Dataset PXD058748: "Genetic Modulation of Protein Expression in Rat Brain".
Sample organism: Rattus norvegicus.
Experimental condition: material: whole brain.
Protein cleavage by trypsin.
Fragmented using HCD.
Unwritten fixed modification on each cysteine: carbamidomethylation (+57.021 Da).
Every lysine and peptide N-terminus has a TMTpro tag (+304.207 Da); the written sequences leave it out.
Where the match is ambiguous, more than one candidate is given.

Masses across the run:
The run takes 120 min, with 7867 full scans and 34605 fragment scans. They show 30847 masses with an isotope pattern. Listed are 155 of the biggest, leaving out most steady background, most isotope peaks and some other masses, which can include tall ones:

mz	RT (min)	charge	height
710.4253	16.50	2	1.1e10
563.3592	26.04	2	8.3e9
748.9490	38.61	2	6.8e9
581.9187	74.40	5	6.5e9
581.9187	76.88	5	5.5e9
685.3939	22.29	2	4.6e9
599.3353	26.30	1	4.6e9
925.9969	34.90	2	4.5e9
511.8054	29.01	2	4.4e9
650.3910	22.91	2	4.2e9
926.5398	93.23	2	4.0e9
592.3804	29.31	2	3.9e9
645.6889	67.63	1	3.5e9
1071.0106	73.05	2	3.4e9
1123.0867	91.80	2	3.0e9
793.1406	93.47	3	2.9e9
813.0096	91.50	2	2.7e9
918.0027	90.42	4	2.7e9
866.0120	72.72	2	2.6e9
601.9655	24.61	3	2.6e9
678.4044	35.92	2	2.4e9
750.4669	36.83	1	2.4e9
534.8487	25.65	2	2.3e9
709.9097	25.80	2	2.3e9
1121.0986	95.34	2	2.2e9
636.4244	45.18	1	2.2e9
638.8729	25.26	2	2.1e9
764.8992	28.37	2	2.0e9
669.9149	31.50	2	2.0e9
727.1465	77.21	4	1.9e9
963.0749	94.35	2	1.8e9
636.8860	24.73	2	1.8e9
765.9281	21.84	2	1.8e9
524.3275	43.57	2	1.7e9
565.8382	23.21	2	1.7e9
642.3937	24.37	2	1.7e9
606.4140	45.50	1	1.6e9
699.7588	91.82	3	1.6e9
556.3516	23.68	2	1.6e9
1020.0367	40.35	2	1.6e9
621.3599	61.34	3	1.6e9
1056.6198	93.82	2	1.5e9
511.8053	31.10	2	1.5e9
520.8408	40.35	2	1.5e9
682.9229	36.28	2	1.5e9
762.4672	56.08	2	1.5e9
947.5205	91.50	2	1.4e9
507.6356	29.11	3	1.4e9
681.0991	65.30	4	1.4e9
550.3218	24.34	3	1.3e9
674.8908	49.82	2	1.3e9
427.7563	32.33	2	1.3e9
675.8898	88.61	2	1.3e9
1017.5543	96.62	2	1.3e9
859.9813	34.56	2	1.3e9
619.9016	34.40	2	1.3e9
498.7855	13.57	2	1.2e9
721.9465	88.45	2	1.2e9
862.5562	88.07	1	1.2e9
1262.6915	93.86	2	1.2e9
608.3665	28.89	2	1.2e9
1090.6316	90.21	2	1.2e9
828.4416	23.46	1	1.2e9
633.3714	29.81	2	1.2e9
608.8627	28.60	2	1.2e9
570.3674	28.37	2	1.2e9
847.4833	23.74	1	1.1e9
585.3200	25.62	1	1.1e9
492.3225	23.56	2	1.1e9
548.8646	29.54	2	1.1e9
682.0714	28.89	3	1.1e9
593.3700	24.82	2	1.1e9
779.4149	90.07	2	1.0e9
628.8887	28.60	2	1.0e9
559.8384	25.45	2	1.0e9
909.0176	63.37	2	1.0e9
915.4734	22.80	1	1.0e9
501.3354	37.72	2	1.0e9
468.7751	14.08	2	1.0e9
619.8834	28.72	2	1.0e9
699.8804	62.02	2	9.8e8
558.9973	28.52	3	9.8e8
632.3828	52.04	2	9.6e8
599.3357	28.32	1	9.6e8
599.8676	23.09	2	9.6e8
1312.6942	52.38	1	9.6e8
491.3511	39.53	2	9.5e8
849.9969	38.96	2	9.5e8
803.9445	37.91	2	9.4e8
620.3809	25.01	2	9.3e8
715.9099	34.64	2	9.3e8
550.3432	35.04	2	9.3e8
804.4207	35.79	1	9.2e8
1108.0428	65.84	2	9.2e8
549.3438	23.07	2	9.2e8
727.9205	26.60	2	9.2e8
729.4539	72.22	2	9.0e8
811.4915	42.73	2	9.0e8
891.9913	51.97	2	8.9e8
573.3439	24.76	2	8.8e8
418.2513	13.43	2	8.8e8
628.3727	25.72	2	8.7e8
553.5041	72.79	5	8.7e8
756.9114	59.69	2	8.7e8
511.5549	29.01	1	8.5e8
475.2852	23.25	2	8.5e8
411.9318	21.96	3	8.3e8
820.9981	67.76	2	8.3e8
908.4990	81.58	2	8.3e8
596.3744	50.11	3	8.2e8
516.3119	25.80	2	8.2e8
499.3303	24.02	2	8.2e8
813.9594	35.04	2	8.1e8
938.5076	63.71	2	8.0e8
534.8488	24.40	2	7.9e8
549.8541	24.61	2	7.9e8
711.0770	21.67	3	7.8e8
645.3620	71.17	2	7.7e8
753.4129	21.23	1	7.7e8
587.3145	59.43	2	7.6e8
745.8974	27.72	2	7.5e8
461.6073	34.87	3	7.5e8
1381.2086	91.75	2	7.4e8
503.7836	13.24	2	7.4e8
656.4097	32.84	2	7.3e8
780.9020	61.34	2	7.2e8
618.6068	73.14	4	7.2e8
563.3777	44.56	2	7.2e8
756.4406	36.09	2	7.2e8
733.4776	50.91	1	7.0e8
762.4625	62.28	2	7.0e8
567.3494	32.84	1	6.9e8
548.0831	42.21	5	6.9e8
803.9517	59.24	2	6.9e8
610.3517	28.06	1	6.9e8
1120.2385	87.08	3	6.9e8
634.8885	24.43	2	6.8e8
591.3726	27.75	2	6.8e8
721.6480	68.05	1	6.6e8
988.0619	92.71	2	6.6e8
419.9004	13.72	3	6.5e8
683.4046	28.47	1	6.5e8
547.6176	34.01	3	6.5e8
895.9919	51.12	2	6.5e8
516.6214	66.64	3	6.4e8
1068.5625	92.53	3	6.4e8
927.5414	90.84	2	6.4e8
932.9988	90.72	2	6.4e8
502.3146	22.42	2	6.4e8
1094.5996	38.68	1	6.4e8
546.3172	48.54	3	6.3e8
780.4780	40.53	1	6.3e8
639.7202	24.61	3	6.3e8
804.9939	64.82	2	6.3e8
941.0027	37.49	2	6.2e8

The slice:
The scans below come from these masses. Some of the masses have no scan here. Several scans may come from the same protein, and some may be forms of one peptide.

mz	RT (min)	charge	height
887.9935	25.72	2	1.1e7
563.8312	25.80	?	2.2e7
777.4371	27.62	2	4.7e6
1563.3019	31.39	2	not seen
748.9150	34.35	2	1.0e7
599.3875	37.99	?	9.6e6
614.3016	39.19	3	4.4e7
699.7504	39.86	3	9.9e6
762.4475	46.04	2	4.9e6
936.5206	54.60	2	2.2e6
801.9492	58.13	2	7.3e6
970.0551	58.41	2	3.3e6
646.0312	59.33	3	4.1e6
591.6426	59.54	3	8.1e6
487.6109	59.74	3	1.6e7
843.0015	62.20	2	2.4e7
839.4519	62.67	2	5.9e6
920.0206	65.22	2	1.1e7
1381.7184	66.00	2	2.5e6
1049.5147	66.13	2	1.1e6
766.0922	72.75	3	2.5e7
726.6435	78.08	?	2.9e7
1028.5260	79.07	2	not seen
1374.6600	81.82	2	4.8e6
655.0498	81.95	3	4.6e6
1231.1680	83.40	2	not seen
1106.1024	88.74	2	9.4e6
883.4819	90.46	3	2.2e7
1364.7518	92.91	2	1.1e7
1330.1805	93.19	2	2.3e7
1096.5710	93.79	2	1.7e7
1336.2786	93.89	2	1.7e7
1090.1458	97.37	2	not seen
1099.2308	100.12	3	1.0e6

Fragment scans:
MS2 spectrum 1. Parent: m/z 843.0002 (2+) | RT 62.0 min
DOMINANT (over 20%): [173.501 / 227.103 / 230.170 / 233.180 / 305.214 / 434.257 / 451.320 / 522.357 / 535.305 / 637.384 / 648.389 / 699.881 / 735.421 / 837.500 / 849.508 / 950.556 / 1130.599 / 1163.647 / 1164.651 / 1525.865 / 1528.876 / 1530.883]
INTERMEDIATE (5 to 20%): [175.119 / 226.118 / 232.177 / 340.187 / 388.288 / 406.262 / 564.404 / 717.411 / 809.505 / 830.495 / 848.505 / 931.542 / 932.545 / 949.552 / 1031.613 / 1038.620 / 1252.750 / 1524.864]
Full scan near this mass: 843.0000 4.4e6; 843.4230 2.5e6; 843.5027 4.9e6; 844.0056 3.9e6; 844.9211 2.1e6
Sequence: ETLSLTVDAK (99%)
Source protein: Protein phosphatase 6, regulatory subunit 3 (Ppp6r3, A0ABK0LZ23)
Annotation:
y2 522.357
y1 451.320
b1 434.257
b4 735.421
cleaved tag 305.214
b2 535.305
y3 637.384
b3 648.389
b8 1163.647
y5 837.500
b6 949.552
b5 848.505
a1 406.262
b5-H2O 830.495
b6-H2O 931.542
b4-H2O 717.411

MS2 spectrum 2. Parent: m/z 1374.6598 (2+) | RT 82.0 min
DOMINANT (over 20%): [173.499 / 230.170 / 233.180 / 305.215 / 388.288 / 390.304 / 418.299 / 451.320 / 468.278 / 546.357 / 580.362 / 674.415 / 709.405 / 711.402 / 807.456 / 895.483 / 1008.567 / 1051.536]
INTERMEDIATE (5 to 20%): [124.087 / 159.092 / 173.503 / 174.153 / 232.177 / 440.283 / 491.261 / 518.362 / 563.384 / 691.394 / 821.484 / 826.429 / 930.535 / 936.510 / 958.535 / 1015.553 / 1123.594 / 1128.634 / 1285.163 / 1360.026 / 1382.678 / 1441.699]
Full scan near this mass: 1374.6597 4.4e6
Sequence: IQQFDDGGSDEEDIWEEK (99%)
Source protein: Protein phosphatase 6, regulatory subunit 3 (Ppp6r3, A0ABK0LZ23)
Annotation:
b1 418.299
y1 451.320
cleaved tag 305.215
a1 390.304
b2 546.357
y4 895.483
y3 709.405
b6 1051.536
b3 674.415
y2 580.362
y5 1008.567
b5 936.510
b4 821.484
y3-H2O 691.394
a2 518.362
y6 1123.594
immonium W 159.092

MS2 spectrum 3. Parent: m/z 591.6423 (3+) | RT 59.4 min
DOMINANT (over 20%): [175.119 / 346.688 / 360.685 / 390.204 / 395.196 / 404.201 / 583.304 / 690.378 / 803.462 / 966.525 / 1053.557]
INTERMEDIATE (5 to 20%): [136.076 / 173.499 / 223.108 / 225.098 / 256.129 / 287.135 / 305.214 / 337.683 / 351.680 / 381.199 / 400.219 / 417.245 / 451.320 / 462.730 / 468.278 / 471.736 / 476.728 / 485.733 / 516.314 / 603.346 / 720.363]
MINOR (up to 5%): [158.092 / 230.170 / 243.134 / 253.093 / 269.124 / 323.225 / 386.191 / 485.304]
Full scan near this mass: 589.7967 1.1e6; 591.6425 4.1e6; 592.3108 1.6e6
Sequence: YDHSYLSSVLER (99%)
Source protein: Immunoglobulin-like domain containing receptor 2 (Ildr2, D3ZGJ1)
Annotation:
b2 583.304
b4-H2O²⁺ 395.196
b3²⁺ 360.685
y6 690.378
b4²⁺ 404.201
y1 175.119
y7 803.462
y8 966.525
y9 1053.557
immonium Y 136.076
y5 603.346
b1 468.278
b3-H2O²⁺ 351.680
b5-H2O²⁺ 476.728
y3-NH3 400.219
internal HS 225.098
b5²⁺ 485.733
y2-NH3 287.135
cleaved tag 305.214
y4 516.314
y3 417.245
b3 720.363
internal LE 243.134
internal DH 253.093
y1-NH3 158.092

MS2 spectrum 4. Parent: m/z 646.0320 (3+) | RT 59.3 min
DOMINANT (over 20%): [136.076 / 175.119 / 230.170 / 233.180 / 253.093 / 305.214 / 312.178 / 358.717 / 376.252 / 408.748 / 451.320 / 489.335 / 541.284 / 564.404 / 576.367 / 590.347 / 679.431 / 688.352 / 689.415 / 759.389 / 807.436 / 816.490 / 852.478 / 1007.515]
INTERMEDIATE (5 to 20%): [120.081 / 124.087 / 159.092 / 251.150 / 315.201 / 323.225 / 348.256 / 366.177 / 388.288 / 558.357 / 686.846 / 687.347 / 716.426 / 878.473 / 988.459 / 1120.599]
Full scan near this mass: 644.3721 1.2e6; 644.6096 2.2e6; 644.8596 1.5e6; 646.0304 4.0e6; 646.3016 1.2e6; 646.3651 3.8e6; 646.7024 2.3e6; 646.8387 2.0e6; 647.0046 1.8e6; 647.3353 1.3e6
Sequence: AISACAELHDLK (99%)
Source protein: Paladin (Pald1, D3ZCT5)
Annotation:
y1 451.320
y2 564.404
y3 679.431
b7 1007.515
b1 376.252
b2 489.335
internal HD 253.093
y4 816.490
y4²⁺ 408.748
b3 576.367
cleaved tag 305.214
b5 807.436
b6 878.473
b10²⁺ M+1 687.347
internal LHD 366.177
b8 1120.599
internal LH 251.150
b10²⁺ 686.846
a1 348.256
b3-H2O 558.357
Probable second peptide in the scan: LGDVYVNDAFGTAHR/3 at m/z 647.00, with y1 175.119, y2 312.178, y5 541.284, b3 590.347, y6 688.352, b4 689.415, y7 759.389, b5 852.478, y9 988.459

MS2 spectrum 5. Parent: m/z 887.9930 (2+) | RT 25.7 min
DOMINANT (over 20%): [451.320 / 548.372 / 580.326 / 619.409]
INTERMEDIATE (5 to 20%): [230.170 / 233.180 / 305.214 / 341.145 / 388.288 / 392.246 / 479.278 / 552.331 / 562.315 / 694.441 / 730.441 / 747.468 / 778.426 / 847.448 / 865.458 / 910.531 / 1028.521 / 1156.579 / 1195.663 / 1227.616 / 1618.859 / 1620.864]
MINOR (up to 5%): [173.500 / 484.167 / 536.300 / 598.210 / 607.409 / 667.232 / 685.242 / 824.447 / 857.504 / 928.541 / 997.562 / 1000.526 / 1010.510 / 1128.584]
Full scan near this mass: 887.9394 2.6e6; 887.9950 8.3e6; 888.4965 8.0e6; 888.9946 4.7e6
Sequence: SSTPTSYQAPK (99%)
Source protein: Actin binding LIM protein family, member 3 (Ablim3, A0ABK0M3S5)
Annotation:
y2 548.372
b3 580.326
y1 451.320
y3 619.409
b8 1156.579
b1 392.246
b2 479.278
cleaved tag 305.214
b9 1227.616
a3 552.331
b6 865.458
y8 1195.663
b7 1028.521
b3-H2O 562.315
b5 778.426
y4-NH3 730.441
y5 910.531
y4 747.468
b6-H2O 847.448
a7 1000.526
b7-H2O 1010.510
a8 1128.584
y6 997.562

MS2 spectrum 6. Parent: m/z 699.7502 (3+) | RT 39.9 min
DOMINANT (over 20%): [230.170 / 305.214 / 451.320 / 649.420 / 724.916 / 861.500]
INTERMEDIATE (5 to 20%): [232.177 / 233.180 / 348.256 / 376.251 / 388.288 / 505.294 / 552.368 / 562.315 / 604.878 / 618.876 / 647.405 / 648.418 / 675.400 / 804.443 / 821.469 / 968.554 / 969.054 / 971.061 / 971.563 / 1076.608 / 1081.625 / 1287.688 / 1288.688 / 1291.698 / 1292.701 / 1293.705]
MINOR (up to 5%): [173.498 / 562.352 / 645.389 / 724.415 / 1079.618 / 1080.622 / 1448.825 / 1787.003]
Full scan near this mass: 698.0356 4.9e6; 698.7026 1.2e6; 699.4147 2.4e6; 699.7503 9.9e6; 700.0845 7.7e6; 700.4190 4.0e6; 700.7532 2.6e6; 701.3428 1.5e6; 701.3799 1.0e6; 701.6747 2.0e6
Sequence: AEGLEKPDPTK (99%)
Source protein: Zinc finger CCHC domain-containing protein 17 (Zcchc17, A6ISP0)
Annotation:
y3 649.420
b8²⁺ 724.916
y5 861.500
cleaved tag 305.214
y1 451.320
b6²⁺ 618.876
b5 804.443
b1 376.251
b2 505.294
y6²⁺ 647.405
b4 675.400
a1 348.256
b3 562.315
y2 552.368
b8 1448.825
internal KPD 645.389
internal EK 562.352

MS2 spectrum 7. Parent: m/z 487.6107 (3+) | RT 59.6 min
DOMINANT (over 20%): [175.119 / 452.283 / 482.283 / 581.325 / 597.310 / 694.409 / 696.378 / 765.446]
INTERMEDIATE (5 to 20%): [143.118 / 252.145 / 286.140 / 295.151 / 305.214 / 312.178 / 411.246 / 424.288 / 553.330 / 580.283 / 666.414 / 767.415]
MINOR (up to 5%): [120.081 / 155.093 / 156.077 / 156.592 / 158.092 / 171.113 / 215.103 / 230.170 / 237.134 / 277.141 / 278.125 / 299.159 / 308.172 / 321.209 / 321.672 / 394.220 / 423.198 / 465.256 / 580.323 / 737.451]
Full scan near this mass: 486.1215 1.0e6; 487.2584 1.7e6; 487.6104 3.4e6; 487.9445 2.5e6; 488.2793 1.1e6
Sequence: FELAVDAVHR (99%)
Source protein: Ataxin 2-like (Atxn2l, A0A0G2JYE0)
Annotation:
b2 581.325
y5 597.310
b3 694.409
y4 482.283
b1 452.283
y1 175.119
b4 765.446
y6 696.378
y2-NH3 295.151
y2 312.178
y7 767.415
a2 553.330
y3 411.246
a3 666.414
internal AV-CO 143.118
cleaved tag 305.214
a1 424.288
internal AVD 286.140
y5-NH3 580.283
internal VD 215.103
y1-NH3 158.092
y4-NH3 465.256
internal VH 237.134
a4 737.451
y5²⁺ 299.159
immonium F 120.081
y2²⁺ 156.592
internal AVH 308.172
internal DAVH 423.198
internal AV 171.113
y3-NH3 394.220

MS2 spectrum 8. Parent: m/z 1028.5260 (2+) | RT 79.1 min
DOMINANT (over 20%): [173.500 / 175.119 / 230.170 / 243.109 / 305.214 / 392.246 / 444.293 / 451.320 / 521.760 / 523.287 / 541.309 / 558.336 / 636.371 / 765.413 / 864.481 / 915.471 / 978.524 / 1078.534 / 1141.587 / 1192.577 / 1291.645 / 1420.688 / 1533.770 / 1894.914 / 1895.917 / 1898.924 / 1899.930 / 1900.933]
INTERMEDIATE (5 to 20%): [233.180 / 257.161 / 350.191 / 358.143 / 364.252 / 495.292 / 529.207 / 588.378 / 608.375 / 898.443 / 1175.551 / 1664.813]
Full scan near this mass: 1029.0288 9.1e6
Sequence: SMLEVNYPMENGIVR (99%)
Source protein: Actin-related protein 2 (Actr2, Q5M7U6)
Annotation:
b4 765.413
b1 392.246
y8 915.471
y1 175.119
y5 558.336
b2 523.287
y10 1192.577
y11 1291.645
b6 978.524
b3 636.371
b5 864.481
cleaved tag 305.214
b7 1141.587
y9 1078.534
y12 1420.688
y4 444.293
y5-NH3 541.309
y13 1533.770
internal PME 358.143
y8-NH3 898.443
a1 364.252
y2-NH3 257.161
a3 608.375
a2 495.292
y14 1664.813
internal PMENG 529.207
y10-NH3 1175.551

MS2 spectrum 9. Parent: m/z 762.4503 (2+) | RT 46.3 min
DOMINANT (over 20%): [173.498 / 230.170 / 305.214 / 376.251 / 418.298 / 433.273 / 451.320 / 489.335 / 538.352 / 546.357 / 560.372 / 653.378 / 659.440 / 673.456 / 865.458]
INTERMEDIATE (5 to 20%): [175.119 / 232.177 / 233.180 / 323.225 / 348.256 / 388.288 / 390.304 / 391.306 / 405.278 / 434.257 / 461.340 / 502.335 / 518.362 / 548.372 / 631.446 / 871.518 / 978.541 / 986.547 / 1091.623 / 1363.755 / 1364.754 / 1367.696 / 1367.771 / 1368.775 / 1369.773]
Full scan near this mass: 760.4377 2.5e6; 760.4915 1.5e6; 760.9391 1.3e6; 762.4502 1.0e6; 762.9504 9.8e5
Sequence: QLLPDDSK (99%)
Source protein: Zinc finger FYVE domain-containing protein 16 (Zfyve16, D4ADF6)
Annotation:
b1 433.273
y5 865.458
b2 546.357
b3 659.440
cleaved tag 305.214
y2 538.352
y3 653.378
y1 451.320
a2 518.362
a1 405.278
a3 631.446
y6 978.541
b6 986.547
b5 871.518
y7 1091.623

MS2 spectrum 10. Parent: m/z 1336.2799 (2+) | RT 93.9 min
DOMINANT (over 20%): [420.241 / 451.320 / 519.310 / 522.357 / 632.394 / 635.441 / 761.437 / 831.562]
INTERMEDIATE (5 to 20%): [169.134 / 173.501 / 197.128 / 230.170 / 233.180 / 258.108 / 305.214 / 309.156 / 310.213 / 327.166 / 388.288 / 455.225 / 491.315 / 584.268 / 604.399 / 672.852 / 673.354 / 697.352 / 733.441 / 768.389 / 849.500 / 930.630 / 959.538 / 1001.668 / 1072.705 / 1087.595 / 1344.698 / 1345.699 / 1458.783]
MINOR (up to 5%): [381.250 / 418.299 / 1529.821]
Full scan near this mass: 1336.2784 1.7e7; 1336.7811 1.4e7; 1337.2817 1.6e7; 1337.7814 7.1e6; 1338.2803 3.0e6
Sequence: DVLEPTQQELAAAAVPVLAK (99%)
Source protein: A-kinase anchor protein 12 (Akap12, Q5QD51)
Annotation:
b4 761.437
y5 831.562
b1 420.241
y1 451.320
b3 632.394
b2 519.310
y2 522.357
y3 635.441
cleaved tag 305.214
internal PTQQE 584.268
a4 733.441
y6 930.630
internal PTQQ 455.225
a2 491.315
internal VP 197.128
a3 604.399
internal PTQ 327.166
b7 1087.595
b6 959.538
internal PTQQEL 697.352
y8 1072.705
y7 1001.668
b9 M+1 1345.699
b9 1344.698
internal VP-CO 169.134
internal PVL 310.213
internal PTQ-H2O 309.156
internal QE 258.108
internal PVLA 381.250

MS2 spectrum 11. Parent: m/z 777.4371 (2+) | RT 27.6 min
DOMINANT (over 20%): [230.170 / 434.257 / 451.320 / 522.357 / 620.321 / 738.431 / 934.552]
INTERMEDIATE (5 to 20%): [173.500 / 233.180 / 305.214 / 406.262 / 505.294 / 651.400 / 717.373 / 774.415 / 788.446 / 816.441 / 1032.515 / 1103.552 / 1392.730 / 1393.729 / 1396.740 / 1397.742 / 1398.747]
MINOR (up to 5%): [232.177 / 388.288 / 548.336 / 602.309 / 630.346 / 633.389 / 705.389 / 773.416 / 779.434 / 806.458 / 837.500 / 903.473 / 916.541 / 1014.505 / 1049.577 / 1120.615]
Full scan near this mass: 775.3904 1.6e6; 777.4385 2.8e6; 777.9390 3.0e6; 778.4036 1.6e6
Sequence: EADPVSEAK (99%)
Source protein: Formin-binding protein 4 (Fnbp4, A6HN70)
Annotation:
b3 620.321
y6 934.552
y1 451.320
b1 434.257
y4 738.431
y2 522.357
b2 505.294
cleaved tag 305.214
b5 816.441
b7 1032.515
y3 651.400
a1 406.262
a5 788.446
b4 717.373
b8 1103.552
y8 1120.615
b6 903.473
y6-H2O 916.541
y7 1049.577
b3-H2O 602.309
y3-H2O 633.389
b7-H2O 1014.505
y5 837.500

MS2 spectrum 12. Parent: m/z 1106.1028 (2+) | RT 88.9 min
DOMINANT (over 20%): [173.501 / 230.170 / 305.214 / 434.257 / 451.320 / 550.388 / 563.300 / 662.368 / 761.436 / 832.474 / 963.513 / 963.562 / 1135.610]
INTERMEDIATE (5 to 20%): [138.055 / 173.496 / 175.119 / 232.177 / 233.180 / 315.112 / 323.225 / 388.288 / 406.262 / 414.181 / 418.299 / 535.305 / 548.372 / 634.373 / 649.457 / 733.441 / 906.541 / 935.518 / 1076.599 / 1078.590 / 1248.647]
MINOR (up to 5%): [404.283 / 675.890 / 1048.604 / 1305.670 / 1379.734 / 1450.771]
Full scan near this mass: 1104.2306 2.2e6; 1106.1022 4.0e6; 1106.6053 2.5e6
Sequence: EEVVAMIGDGPCVVK (99%)
Source protein: Plexin-B1 (Plxnb1, D3ZDX5)
Annotation:
y1 451.320
b5 832.474
b3 662.368
b2 563.300
b4 761.436
b6 963.513
y6 963.562
y2 550.388
b1 434.257
cleaved tag 305.214
y8 1135.610
b7 1076.599
a3 634.373
y5 906.541
b9 1248.647
y3 649.457
a1 406.262
a4 733.441
a2 535.305
y7 1078.590
internal GPCV 414.181
a6 935.518
internal GPC 315.112
a7 1048.604
y10 1379.734
y11 1450.771
b10 1305.670

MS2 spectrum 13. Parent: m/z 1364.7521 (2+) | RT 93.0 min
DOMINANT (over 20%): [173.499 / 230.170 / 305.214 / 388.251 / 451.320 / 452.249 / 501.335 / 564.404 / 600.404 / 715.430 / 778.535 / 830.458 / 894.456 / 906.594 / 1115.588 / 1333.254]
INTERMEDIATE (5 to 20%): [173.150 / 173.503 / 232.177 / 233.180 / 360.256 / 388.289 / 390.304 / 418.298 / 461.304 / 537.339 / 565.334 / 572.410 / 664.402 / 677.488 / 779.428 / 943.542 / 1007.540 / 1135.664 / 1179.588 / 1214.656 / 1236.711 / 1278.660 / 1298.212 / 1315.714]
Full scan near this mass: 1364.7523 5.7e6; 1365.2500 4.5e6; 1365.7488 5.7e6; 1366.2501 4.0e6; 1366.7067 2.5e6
Sequence: M[Oxidation]LVDDIGDVTITNDGATILK (99%)
Source protein: T-complex protein 1 subunit alpha (Tcp1, P28480)
Annotation:
y1 451.320
y2 564.404
cleaved tag 305.214
b5-CH4SO 830.458
b5 894.456
y6 906.594
b1 452.249
b4-CH4SO 715.430
b3-CH4SO 600.404
b8-CH4SO 1115.588
b2-CH4SO 501.335
y4 778.535
y3 677.488
b6-CH4SO 943.542
b2 565.334
b4 779.428
b3 664.402
y9 1236.711
y8 1135.664
b8 1179.588
b9-CH4SO 1214.656
a2 537.339
b6 1007.540
b10-CH4SO 1315.714
b9 1278.660

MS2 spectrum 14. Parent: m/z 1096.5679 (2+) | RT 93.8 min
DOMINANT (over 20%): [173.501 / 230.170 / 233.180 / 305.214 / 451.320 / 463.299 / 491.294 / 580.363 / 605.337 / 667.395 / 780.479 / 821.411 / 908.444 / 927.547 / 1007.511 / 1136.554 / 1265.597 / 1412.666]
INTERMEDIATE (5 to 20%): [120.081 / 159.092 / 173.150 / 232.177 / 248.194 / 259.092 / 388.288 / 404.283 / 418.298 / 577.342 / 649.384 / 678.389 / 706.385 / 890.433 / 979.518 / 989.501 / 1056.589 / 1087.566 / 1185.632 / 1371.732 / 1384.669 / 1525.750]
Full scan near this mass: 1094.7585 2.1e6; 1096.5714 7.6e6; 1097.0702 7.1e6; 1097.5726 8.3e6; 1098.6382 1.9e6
Sequence: WNTDSVEEFLSEK (99%)
Source protein: Selenoprotein F (Selenof, Q923V8)
Annotation:
y1 451.320
cleaved tag 305.214
y3 667.395
b4 821.411
b1 491.294
a1 463.299
b2 605.337
b5 908.444
y2 580.363
y4 780.479
b8 1265.597
b6 1007.511
b7 1136.554
y5 927.547
b9 1412.666
y7 1185.632
y6 1056.589
a6 979.518
b3 706.385
y9 1371.732
b10 1525.750
immonium F 120.081
b6-H2O 989.501
b5-H2O 890.433
a3 678.389
prec-H2O²⁺ 1087.566
internal EE 259.092
a9 1384.669
a2 577.342
y3-H2O 649.384
immonium W 159.092

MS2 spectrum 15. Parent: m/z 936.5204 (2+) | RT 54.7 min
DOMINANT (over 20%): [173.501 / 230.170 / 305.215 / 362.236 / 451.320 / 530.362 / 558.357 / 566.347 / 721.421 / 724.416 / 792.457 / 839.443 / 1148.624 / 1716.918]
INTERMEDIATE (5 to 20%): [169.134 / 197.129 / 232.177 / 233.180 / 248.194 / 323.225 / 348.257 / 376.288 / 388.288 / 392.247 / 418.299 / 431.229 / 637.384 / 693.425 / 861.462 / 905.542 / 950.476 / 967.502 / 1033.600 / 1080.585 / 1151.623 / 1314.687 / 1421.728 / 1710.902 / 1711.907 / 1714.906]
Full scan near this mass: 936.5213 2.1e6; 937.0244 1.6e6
Sequence: GPVYALQDSADK (99%)
Source protein: Netrin receptor UNC5B (Unc5b, O08722)
Annotation:
y1 451.320
b3 558.357
b1 362.236
cleaved tag 305.215
b4 721.421
b5 792.457
y4 724.416
a3 530.362
y2 566.347
y5 839.443
b8 1148.624
a4 693.425
b7 1033.600
b6 905.542
y6 967.502
y3 637.384
y8 1151.623
y7 1080.585
internal PV-CO 169.134
b11 1421.728
internal PV 197.129
y9 1314.687
internal PVYA 431.229
y6-NH3 950.476

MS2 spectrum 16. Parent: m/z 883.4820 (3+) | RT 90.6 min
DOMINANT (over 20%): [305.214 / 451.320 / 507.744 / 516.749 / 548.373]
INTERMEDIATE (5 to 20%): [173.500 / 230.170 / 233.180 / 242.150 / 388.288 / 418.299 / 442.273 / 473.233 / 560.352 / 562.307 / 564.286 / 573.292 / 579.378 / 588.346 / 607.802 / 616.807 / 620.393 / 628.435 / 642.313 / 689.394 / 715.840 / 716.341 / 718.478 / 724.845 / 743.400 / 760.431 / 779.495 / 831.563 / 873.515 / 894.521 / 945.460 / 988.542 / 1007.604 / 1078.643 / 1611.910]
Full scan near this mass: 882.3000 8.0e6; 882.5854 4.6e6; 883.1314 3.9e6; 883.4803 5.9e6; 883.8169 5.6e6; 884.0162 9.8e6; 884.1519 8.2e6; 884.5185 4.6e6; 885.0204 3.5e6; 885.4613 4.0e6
Sequence: HSVDSDSLSSELQQLGLPK (99%)
Source protein: COMM domain containing 4 (Commd4, A0A8I5ZSV2)
Annotation:
y2 548.373
y1 451.320
b7²⁺ 516.749
cleaved tag 305.214
b7-H2O²⁺ 507.744
y4 718.478
b11-H2O²⁺ M+1 716.341
b8-H2O²⁺ 564.286
b11-H2O²⁺ 715.840
b9-H2O²⁺ 607.802
b6²⁺ 473.233
b1 442.273
b9²⁺ 616.807
internal LQ 242.150
b11²⁺ 724.845
b4 743.400
b6 945.460
b8²⁺ 573.292
y5 831.563

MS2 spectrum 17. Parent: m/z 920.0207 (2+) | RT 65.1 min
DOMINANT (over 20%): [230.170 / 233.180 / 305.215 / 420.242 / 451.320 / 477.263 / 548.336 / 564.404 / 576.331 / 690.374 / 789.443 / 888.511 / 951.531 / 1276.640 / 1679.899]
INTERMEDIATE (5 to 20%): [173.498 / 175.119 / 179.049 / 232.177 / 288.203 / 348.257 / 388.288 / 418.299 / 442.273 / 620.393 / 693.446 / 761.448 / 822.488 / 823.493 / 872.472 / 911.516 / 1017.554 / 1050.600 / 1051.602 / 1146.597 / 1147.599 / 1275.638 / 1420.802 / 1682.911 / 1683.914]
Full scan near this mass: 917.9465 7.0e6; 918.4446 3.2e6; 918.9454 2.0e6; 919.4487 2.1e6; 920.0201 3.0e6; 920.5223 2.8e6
Sequence: DGVNVVEEEIK (99%)
Source protein: non-specific serine/threonine protein kinase (Bmp2k, A0A8I6GK59)
Annotation:
y1 451.320
b1 420.242
b4 690.374
b5 789.443
b3 576.331
cleaved tag 305.215
y2 564.404
b2 477.263
b6 888.511
a3 548.336
y5 951.531
a5 761.448
y3 693.446
b7 1017.554
y4 822.488
y6 1050.600
prec-NH3²⁺ 911.516
b9 1275.638
b8 1146.597

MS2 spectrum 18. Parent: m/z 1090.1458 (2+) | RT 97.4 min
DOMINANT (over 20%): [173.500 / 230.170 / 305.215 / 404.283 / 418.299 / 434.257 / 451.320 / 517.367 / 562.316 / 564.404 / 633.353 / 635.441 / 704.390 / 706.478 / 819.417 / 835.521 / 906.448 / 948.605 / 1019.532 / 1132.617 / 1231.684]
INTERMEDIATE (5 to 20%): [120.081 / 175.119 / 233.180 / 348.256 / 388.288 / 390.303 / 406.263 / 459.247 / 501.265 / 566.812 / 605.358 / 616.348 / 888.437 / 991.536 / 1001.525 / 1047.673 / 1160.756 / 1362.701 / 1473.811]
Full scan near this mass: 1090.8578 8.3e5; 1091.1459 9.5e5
Sequence: EQAADSILVLEAALK (99%)
Source protein: Integrator complex subunit 8 (Ints8, A0A0G2K0V1)
Annotation:
y1 451.320
b8 1132.617
b5 819.417
b6 906.448
b7 1019.532
b1 434.257
cleaved tag 305.215
b9 1231.684
y4 706.478
b3 633.353
y2 564.404
y3 635.441
b2 562.316
y6 948.605
b4 704.390
y5 835.521
b6-H2O 888.437
y8 1160.756
a7 991.536
b7-H2O 1001.525
y7 1047.673
a1 406.263
a3 605.358
b11 1473.811

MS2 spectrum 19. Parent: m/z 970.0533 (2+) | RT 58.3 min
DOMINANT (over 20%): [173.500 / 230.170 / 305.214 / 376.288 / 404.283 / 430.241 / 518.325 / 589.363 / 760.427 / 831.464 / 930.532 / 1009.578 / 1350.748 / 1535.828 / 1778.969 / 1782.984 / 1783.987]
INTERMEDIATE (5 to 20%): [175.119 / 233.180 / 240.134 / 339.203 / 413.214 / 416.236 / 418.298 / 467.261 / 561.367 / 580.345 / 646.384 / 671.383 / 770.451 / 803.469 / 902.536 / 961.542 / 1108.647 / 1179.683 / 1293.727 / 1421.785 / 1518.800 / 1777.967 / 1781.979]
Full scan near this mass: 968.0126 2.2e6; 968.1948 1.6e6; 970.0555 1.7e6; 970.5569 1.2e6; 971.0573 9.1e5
Sequence: VNAGNAVPAAVGAIPASR (99%)
Source protein: Nondiscriminating glutamyl-tRNA synthetase EARS2, mitochondrial (Ears2, M0RAI4)
Annotation:
y11 1009.578
b1 404.283
b7 930.532
b6 831.464
y4 430.241
a1 376.288
cleaved tag 305.214
y17 1535.828
b2 518.325
b5 760.427
b3 589.363
y15 1350.748
internal PAAVGA 467.261
y4-NH3 413.214
y1 175.119
y12 1108.647
y7 671.383
y16 1421.785
y13 1179.683
internal PAA 240.134
prec-NH3²⁺ 961.542
y14 1293.727
b4 646.384
y8 770.451
a6 803.469
a3 561.367
y17-NH3 1518.800
a7 902.536
internal AVPA 339.203

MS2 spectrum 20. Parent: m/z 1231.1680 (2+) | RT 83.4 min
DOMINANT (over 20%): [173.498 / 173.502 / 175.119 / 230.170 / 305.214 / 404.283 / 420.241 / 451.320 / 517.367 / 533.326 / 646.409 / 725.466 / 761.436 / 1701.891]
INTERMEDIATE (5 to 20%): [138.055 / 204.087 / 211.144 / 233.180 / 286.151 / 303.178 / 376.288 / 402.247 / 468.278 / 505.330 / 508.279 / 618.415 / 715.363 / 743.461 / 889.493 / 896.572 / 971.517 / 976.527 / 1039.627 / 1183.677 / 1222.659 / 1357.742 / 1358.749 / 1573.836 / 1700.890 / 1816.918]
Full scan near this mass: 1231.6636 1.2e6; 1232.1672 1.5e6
Sequence: DLIDQSQSSGSGSGLPLLVQR (99%)
Source protein: Bone morphogenetic protein receptor type-1A (Bmpr1a, Q78EA7)
Annotation:
b1 420.241
b4 761.436
b2 533.326
b3 646.409
y1 175.119
y6 725.466
cleaved tag 305.214
prec-NH3²⁺ 1222.659
y2 303.178
y14 M+1 1358.749
y10 1039.627
b5 889.493
y2-NH3 286.151
y3 402.247
a2 505.330
internal LP 211.144
y14 1357.742
a3 618.415
y12 1183.677
y17 1700.890
b6 976.527

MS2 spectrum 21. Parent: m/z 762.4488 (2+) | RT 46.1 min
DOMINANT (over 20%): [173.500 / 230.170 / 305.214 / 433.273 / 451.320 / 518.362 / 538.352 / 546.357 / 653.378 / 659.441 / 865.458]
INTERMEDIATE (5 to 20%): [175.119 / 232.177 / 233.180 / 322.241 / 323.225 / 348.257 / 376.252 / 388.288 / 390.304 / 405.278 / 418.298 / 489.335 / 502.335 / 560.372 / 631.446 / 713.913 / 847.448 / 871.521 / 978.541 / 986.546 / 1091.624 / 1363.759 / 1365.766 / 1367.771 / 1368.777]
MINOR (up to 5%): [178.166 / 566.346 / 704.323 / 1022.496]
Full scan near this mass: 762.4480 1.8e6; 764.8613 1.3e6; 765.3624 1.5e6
The same precursor as scan 9 and at about the same time. The peaks in common include that scan's b5, b6, y1, y2, y3, y5, y6 and y7.
Sequence: QLLPDDSK (99%)
Source protein: Zinc finger FYVE domain-containing protein 16 (Zfyve16, D4ADF6)
Annotation:
b1 433.273
b2 546.357
y5 865.458
b3 659.441
y2 538.352
cleaved tag 305.214
y1 451.320
y3 653.378
a2 518.362
a3 631.446
y6 978.541
a1 405.278
b6 986.546
y7 1091.624
y5-H2O 847.448
b5 871.521

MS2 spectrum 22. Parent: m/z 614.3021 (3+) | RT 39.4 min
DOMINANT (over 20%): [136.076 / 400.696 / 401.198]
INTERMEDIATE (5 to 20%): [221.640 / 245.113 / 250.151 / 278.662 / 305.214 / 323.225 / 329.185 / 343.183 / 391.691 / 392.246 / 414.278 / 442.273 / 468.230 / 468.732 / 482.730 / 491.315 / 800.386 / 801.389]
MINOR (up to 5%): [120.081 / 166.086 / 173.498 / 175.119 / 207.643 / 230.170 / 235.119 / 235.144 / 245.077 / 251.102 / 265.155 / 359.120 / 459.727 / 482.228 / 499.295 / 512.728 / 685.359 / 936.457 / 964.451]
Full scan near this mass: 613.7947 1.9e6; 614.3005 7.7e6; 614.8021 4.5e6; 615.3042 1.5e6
Sequence: HGGEDGRSSSGTPHR (90%)
Source protein: Acyl-CoA-binding domain-containing protein 5 (Acbd5, A0FKI7)
Annotation:
b5²⁺ 400.696
b4²⁺ 343.183
b5 800.386
b1 442.273
b3²⁺ 278.662
b2²⁺ 250.151
cleaved tag 305.214
b5-H2O²⁺ 391.691
a1 414.278
b1²⁺ 221.640
internal GGED 359.120
b2 499.295
b4 685.359
y1 175.119

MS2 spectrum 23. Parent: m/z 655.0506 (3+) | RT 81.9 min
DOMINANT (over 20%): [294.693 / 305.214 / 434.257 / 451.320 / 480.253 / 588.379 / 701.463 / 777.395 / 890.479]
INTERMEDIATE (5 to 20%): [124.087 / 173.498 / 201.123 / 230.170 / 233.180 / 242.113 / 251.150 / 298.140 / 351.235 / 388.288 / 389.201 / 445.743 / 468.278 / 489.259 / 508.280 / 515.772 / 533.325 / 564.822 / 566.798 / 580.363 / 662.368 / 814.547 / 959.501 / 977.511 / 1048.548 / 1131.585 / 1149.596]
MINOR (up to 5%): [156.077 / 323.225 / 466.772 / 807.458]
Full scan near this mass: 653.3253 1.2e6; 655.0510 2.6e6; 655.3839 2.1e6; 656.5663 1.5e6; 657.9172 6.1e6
Sequence: EVEDLSATLLHK (99%)
Source protein: Myomegalin (Pde4dip, Q9WUJ3)
Annotation:
y1 451.320
y2 588.379
b4 777.395
y2²⁺ 294.693
b5 890.479
b1 434.257
y3 701.463
cleaved tag 305.214
b2 533.325
b3 662.368
b8-H2O 1131.585
b6 977.511
y3²⁺ 351.235
b6-H2O 959.501
b8 1149.596
b7 1048.548
internal LH 251.150
y4 814.547
internal LS 201.123

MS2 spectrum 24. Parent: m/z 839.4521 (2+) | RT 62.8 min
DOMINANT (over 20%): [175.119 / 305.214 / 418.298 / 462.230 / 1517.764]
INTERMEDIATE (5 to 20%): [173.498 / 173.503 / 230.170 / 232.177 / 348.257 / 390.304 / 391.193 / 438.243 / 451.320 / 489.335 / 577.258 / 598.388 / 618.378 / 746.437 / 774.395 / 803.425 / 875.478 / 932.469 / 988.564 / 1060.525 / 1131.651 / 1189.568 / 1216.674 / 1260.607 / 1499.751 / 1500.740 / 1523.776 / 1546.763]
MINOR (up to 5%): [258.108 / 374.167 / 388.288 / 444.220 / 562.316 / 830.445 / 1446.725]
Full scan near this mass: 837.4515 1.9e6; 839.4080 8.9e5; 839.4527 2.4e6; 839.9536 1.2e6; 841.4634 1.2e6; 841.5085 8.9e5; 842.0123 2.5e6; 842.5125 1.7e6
Sequence: IAEQELLDASER (99%)
Source protein: Myosin-8 (Myh8, P04462)
Annotation:
y4 462.230
b1 418.298
y1 175.119
cleaved tag 305.214
a1 390.304
b5 875.478
y11 1260.607
b2 489.335
y7 803.425
b3 618.378
y9 1060.525
b8 1216.674
b4 746.437
b6 988.564
y3 391.193
y10 1189.568
y5 577.258
y8 932.469
y4-H2O 444.220
y3-NH3 374.167
prec-H2O²⁺ 830.445
internal EQ 258.108

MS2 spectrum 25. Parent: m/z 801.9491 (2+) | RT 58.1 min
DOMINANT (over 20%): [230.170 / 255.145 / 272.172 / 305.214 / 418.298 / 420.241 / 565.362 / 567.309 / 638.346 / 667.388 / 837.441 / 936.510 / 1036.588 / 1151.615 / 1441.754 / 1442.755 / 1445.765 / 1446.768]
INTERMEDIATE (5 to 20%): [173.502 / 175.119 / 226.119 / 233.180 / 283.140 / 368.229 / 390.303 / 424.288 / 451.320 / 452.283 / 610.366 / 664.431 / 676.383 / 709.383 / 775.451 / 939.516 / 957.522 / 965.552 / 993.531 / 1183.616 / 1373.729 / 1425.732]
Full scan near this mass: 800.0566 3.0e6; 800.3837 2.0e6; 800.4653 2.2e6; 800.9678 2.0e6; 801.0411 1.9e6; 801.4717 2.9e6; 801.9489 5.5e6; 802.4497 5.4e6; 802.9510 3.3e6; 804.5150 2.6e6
Sequence: FDAAQVGPQIPR (99%)
Source protein: F-box/LRR-repeat protein 15 (Fbxl15, D4ABB4)
Annotation:
y10 1036.588
b2 567.309
b5 837.441
cleaved tag 305.214
y2 272.172
y2-NH3 255.145
y11 1151.615
b6 936.510
y6 667.388
b3 638.346
b7 993.531
b4 709.383
internal PQ 226.119
a1 424.288
y9 965.552
b1 452.283
y1 175.119
internal GPQ 283.140
y5 610.366
y3-NH3 368.229

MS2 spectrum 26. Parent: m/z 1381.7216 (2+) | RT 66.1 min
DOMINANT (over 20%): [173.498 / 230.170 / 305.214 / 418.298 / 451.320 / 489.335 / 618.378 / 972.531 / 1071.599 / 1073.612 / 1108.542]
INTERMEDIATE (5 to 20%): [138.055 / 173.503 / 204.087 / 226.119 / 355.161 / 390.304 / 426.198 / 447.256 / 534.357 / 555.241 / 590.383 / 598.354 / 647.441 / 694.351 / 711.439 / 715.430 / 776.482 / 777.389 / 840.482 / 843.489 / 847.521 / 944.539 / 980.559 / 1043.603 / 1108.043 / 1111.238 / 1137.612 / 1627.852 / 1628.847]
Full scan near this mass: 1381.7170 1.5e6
Sequence: LAEPQEVPQEAEPAEELM[Oxidation]K (99%)
Source protein: A-kinase anchor protein 12 (Akap12, Q5QD51)
Annotation:
b3 618.378
b1 418.298
b6 972.531
b2 489.335
y1 451.320
cleaved tag 305.214
y7-CH4SO 1073.612
b7 1071.599
internal EPQ 355.161
internal PQ 226.119
internal PQEAE 555.241
a1 390.304
y2-CH4SO 534.357
a3 590.383
y3-CH4SO 647.441
y7 1137.612
y12-CH4SO M+1 1628.847
y3 711.439
y4 840.482
y2 598.354
a7 1043.603
y12-CH4SO 1627.852
a6 944.539
b4 715.430
y4-CH4SO 776.482
internal AEPQ 426.198
b5 843.489

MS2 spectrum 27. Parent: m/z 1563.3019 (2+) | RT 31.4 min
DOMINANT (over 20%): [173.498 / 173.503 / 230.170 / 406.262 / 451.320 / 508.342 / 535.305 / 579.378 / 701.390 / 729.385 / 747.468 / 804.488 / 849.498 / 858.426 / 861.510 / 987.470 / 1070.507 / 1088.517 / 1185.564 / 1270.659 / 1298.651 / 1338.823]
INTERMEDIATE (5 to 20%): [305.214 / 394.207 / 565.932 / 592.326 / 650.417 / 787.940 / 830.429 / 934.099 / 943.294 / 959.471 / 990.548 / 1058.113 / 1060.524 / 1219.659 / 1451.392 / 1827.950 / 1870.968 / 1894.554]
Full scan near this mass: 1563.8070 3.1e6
Sequence: TEGHEETPLPPAQSQTQEGGPAAGK (99%)
Source protein: Microtubule-associated protein 6 (Map6, Q63560)
Annotation:
b6 987.470
b5 858.426
y2 508.342
b7 1088.517
y7 861.510
b4 729.385
b9 1298.651
y5 747.468
y3 579.378
a4 701.390
a9 1270.659
y6 804.488
b2 535.305
b7-H2O 1070.507
b1 406.262
b8 1185.564
y1 451.320
cleaved tag 305.214
a6 959.471
b3 592.326
a5 830.429
y16 1827.950
internal PPAQ 394.207
y8 990.548
a7 1060.524
y10 1219.659
y4 650.417

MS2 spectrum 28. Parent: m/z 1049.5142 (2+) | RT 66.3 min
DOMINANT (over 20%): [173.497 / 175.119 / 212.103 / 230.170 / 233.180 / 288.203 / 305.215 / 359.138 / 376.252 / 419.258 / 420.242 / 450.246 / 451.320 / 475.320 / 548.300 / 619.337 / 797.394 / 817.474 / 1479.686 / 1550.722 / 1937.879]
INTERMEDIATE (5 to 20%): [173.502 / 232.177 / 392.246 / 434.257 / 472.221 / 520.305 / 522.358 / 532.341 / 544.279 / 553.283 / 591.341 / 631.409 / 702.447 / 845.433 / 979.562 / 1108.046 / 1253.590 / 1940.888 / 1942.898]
Sequence: NEAPEGNLGDFAEFQR (90%)
Source protein: General transcription factor IIIC subunit 4 (Gtf3c4, A0A8I6AGY8)
Annotation:
y6 797.394
b2 548.300
b3 619.337
cleaved tag 305.215
y1 175.119
b1 419.258
y3 450.246
y13 1479.686
y14 1550.722
y11 1253.590
a2 520.305
b5 845.433
a3 591.341

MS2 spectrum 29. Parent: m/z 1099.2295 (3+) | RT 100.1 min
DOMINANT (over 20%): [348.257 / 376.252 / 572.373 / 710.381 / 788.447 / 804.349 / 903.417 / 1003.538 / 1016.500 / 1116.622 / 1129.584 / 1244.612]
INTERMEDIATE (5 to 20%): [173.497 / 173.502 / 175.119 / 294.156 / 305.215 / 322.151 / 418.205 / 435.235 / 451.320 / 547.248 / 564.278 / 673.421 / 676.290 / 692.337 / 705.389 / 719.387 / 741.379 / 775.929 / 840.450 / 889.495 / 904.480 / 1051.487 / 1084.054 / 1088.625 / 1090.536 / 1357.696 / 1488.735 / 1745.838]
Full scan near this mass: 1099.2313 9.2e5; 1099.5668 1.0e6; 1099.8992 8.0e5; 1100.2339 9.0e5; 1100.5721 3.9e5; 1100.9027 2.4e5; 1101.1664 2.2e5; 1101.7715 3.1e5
Sequence: APVTDTNIPSHLEQMLDILVQEENER (99%)
Source protein: FHF complex subunit HOOK interacting protein 2A (Fhip2a, D4A3I5)
Annotation:
b1 376.252
b7 1003.538
b8 1116.622
b3 572.373
y9 1129.584
y8 1016.500
b5 788.447
a1 348.257
y10 1244.612
y7 903.417
y6 804.349
b11-H2O²⁺ 710.381
y11 1357.696
b4 673.421
b13²⁺ 840.450
internal PSH 322.151
b17²⁺ 1084.054
y1 175.119
b14²⁺ 904.480
cleaved tag 305.215
y4 547.248
y12 1488.735
y5 676.290
y14 1745.838
b6 889.495
y3 418.205
internal PSHLE 564.278
internal IPSH 435.235
b11²⁺ 719.387
internal PSHLEQ 692.337
y18²⁺ 1090.536
a8 1088.625
b12²⁺ 775.929

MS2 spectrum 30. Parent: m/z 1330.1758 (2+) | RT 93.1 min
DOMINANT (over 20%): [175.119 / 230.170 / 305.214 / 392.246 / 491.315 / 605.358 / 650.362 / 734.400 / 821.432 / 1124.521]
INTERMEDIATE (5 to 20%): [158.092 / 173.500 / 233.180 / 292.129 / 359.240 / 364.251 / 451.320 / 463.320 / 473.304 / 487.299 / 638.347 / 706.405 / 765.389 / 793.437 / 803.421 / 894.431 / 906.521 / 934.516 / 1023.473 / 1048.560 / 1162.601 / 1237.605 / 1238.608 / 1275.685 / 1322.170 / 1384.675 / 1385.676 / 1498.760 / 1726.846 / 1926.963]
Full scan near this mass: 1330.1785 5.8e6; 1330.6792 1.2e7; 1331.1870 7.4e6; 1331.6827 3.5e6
Sequence: SVNESLNNLFITEEDYQALR (99%)
Source protein: Clathrin heavy chain 1 (Cltc, P11442)
Annotation:
y5 650.362
b1 392.246
y1 175.119
b4 734.400
b3 605.358
b2 491.315
cleaved tag 305.214
b5 821.432
y9 1124.521
y6 765.389
y7 894.431
a2 463.320
b8 1162.601
a1 364.251
y11 M+1 1385.676
b6 934.516
y11 1384.675
y10 M+1 1238.608
y3 359.240
b7 1048.560
a4 706.405
y10 1237.605
y1-NH3 158.092
b9 1275.685
y4 487.299
a5 793.437
b2-H2O 473.304
internal YQ 292.129
y8 1023.473
b5-H2O 803.421
a6 906.521

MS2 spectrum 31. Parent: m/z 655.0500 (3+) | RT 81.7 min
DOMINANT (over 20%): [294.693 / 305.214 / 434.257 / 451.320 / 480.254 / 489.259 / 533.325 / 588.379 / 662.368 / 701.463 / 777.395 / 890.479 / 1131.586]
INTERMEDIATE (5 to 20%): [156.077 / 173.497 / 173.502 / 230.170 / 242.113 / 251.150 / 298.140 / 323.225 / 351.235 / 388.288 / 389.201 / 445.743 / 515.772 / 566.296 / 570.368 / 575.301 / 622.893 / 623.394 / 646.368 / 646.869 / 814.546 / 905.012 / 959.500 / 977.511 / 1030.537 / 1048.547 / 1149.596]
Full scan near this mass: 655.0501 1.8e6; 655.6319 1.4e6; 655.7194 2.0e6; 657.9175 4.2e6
Same precursor as scan 23 and at about the same time. Recurring here: scan 23's b7, b8, y1, y2, y2²⁺, y3, y3²⁺ and y4.
Sequence: EVEDLSATLLHK (99%)
Source protein: Myomegalin (Pde4dip, Q9WUJ3)
Annotation:
y1 451.320
y2 588.379
b4 777.395
y2²⁺ 294.693
b5 890.479
y3 701.463
b1 434.257
b3 662.368
b2 533.325
b8-H2O 1131.586
cleaved tag 305.214
b6-H2O 959.500
b6 977.511
y3²⁺ 351.235
b8 1149.596
b7 1048.547
internal LH 251.150
y4 814.546
b7-H2O 1030.537
y2-H2O 570.368

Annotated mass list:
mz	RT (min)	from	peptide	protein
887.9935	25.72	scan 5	SSTPTSYQAPK	Ablim3
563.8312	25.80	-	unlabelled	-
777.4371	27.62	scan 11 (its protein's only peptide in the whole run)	EADPVSEAK	Fnbp4 (rests on one peptide)
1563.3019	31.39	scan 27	TEGHEETPLPPAQSQTQEGGPAAGK	Map6
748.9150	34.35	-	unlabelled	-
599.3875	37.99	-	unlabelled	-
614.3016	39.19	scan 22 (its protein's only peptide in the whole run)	HGGEDGRSSSGTPHR	Acbd5 (rests on one peptide)
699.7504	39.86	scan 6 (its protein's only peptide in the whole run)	AEGLEKPDPTK	Zcchc17 (rests on one peptide)
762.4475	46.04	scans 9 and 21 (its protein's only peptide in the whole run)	QLLPDDSK	Zfyve16 (rests on one peptide)
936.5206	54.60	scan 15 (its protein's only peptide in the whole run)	GPVYALQDSADK	Unc5b (rests on one peptide)
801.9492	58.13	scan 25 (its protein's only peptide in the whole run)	FDAAQVGPQIPR	Fbxl15 (rests on one peptide)
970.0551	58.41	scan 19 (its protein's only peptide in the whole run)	VNAGNAVPAAVGAIPASR	Ears2 (rests on one peptide)
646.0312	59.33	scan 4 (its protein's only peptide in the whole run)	AISACAELHDLK	Pald1 (rests on one peptide)
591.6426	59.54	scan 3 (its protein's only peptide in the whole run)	YDHSYLSSVLER	Ildr2 (rests on one peptide)
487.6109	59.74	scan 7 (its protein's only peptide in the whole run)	FELAVDAVHR	Atxn2l (rests on one peptide)
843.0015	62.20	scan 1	ETLSLTVDAK	Ppp6r3
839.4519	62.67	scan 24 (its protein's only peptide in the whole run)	IAEQELLDASER	Myh8 (rests on one peptide)
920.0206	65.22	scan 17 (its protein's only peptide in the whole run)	DGVNVVEEEIK	Bmp2k (rests on one peptide)
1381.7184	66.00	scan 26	LAEPQEVPQEAEPAEELM[Oxidation]K	Akap12
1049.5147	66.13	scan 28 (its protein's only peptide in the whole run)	NEAPEGNLGDFAEFQR	Gtf3c4 (rests on one peptide)
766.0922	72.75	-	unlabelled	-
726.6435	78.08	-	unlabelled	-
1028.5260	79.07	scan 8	SMLEVNYPMENGIVR	Actr2
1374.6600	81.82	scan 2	IQQFDDGGSDEEDIWEEK	Ppp6r3
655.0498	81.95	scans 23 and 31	EVEDLSATLLHK	Pde4dip
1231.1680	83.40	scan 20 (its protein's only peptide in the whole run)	DLIDQSQSSGSGSGLPLLVQR	Bmpr1a (rests on one peptide)
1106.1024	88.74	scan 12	EEVVAMIGDGPCVVK	Plxnb1
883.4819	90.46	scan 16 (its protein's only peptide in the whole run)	HSVDSDSLSSELQQLGLPK	Commd4 (rests on one peptide)
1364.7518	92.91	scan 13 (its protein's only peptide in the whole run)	M[Oxidation]LVDDIGDVTITNDGATILK	Tcp1 (rests on one peptide)
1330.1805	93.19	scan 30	SVNESLNNLFITEEDYQALR	Cltc
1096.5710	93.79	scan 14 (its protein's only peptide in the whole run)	WNTDSVEEFLSEK	Selenof (rests on one peptide)
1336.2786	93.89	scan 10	DVLEPTQQELAAAAVPVLAK	Akap12
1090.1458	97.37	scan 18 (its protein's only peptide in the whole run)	EQAADSILVLEAALK	Ints8 (rests on one peptide)
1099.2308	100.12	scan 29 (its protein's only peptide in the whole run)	APVTDTNIPSHLEQMLDILVQEENER	Fhip2a (rests on one peptide)

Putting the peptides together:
- Scans 1 and 2: 2 peptides of Protein phosphatase 6, regulatory subunit 3 (Ppp6r3, A0ABK0LZ23). These scans cover residues 609-626 and 800-809 of its 879 residues.
- Scans 10 and 26: 2 peptides of A-kinase anchor protein 12 (Akap12, Q5QD51). These scans cover residues 433-451 and 1209-1228 of its 1687 residues.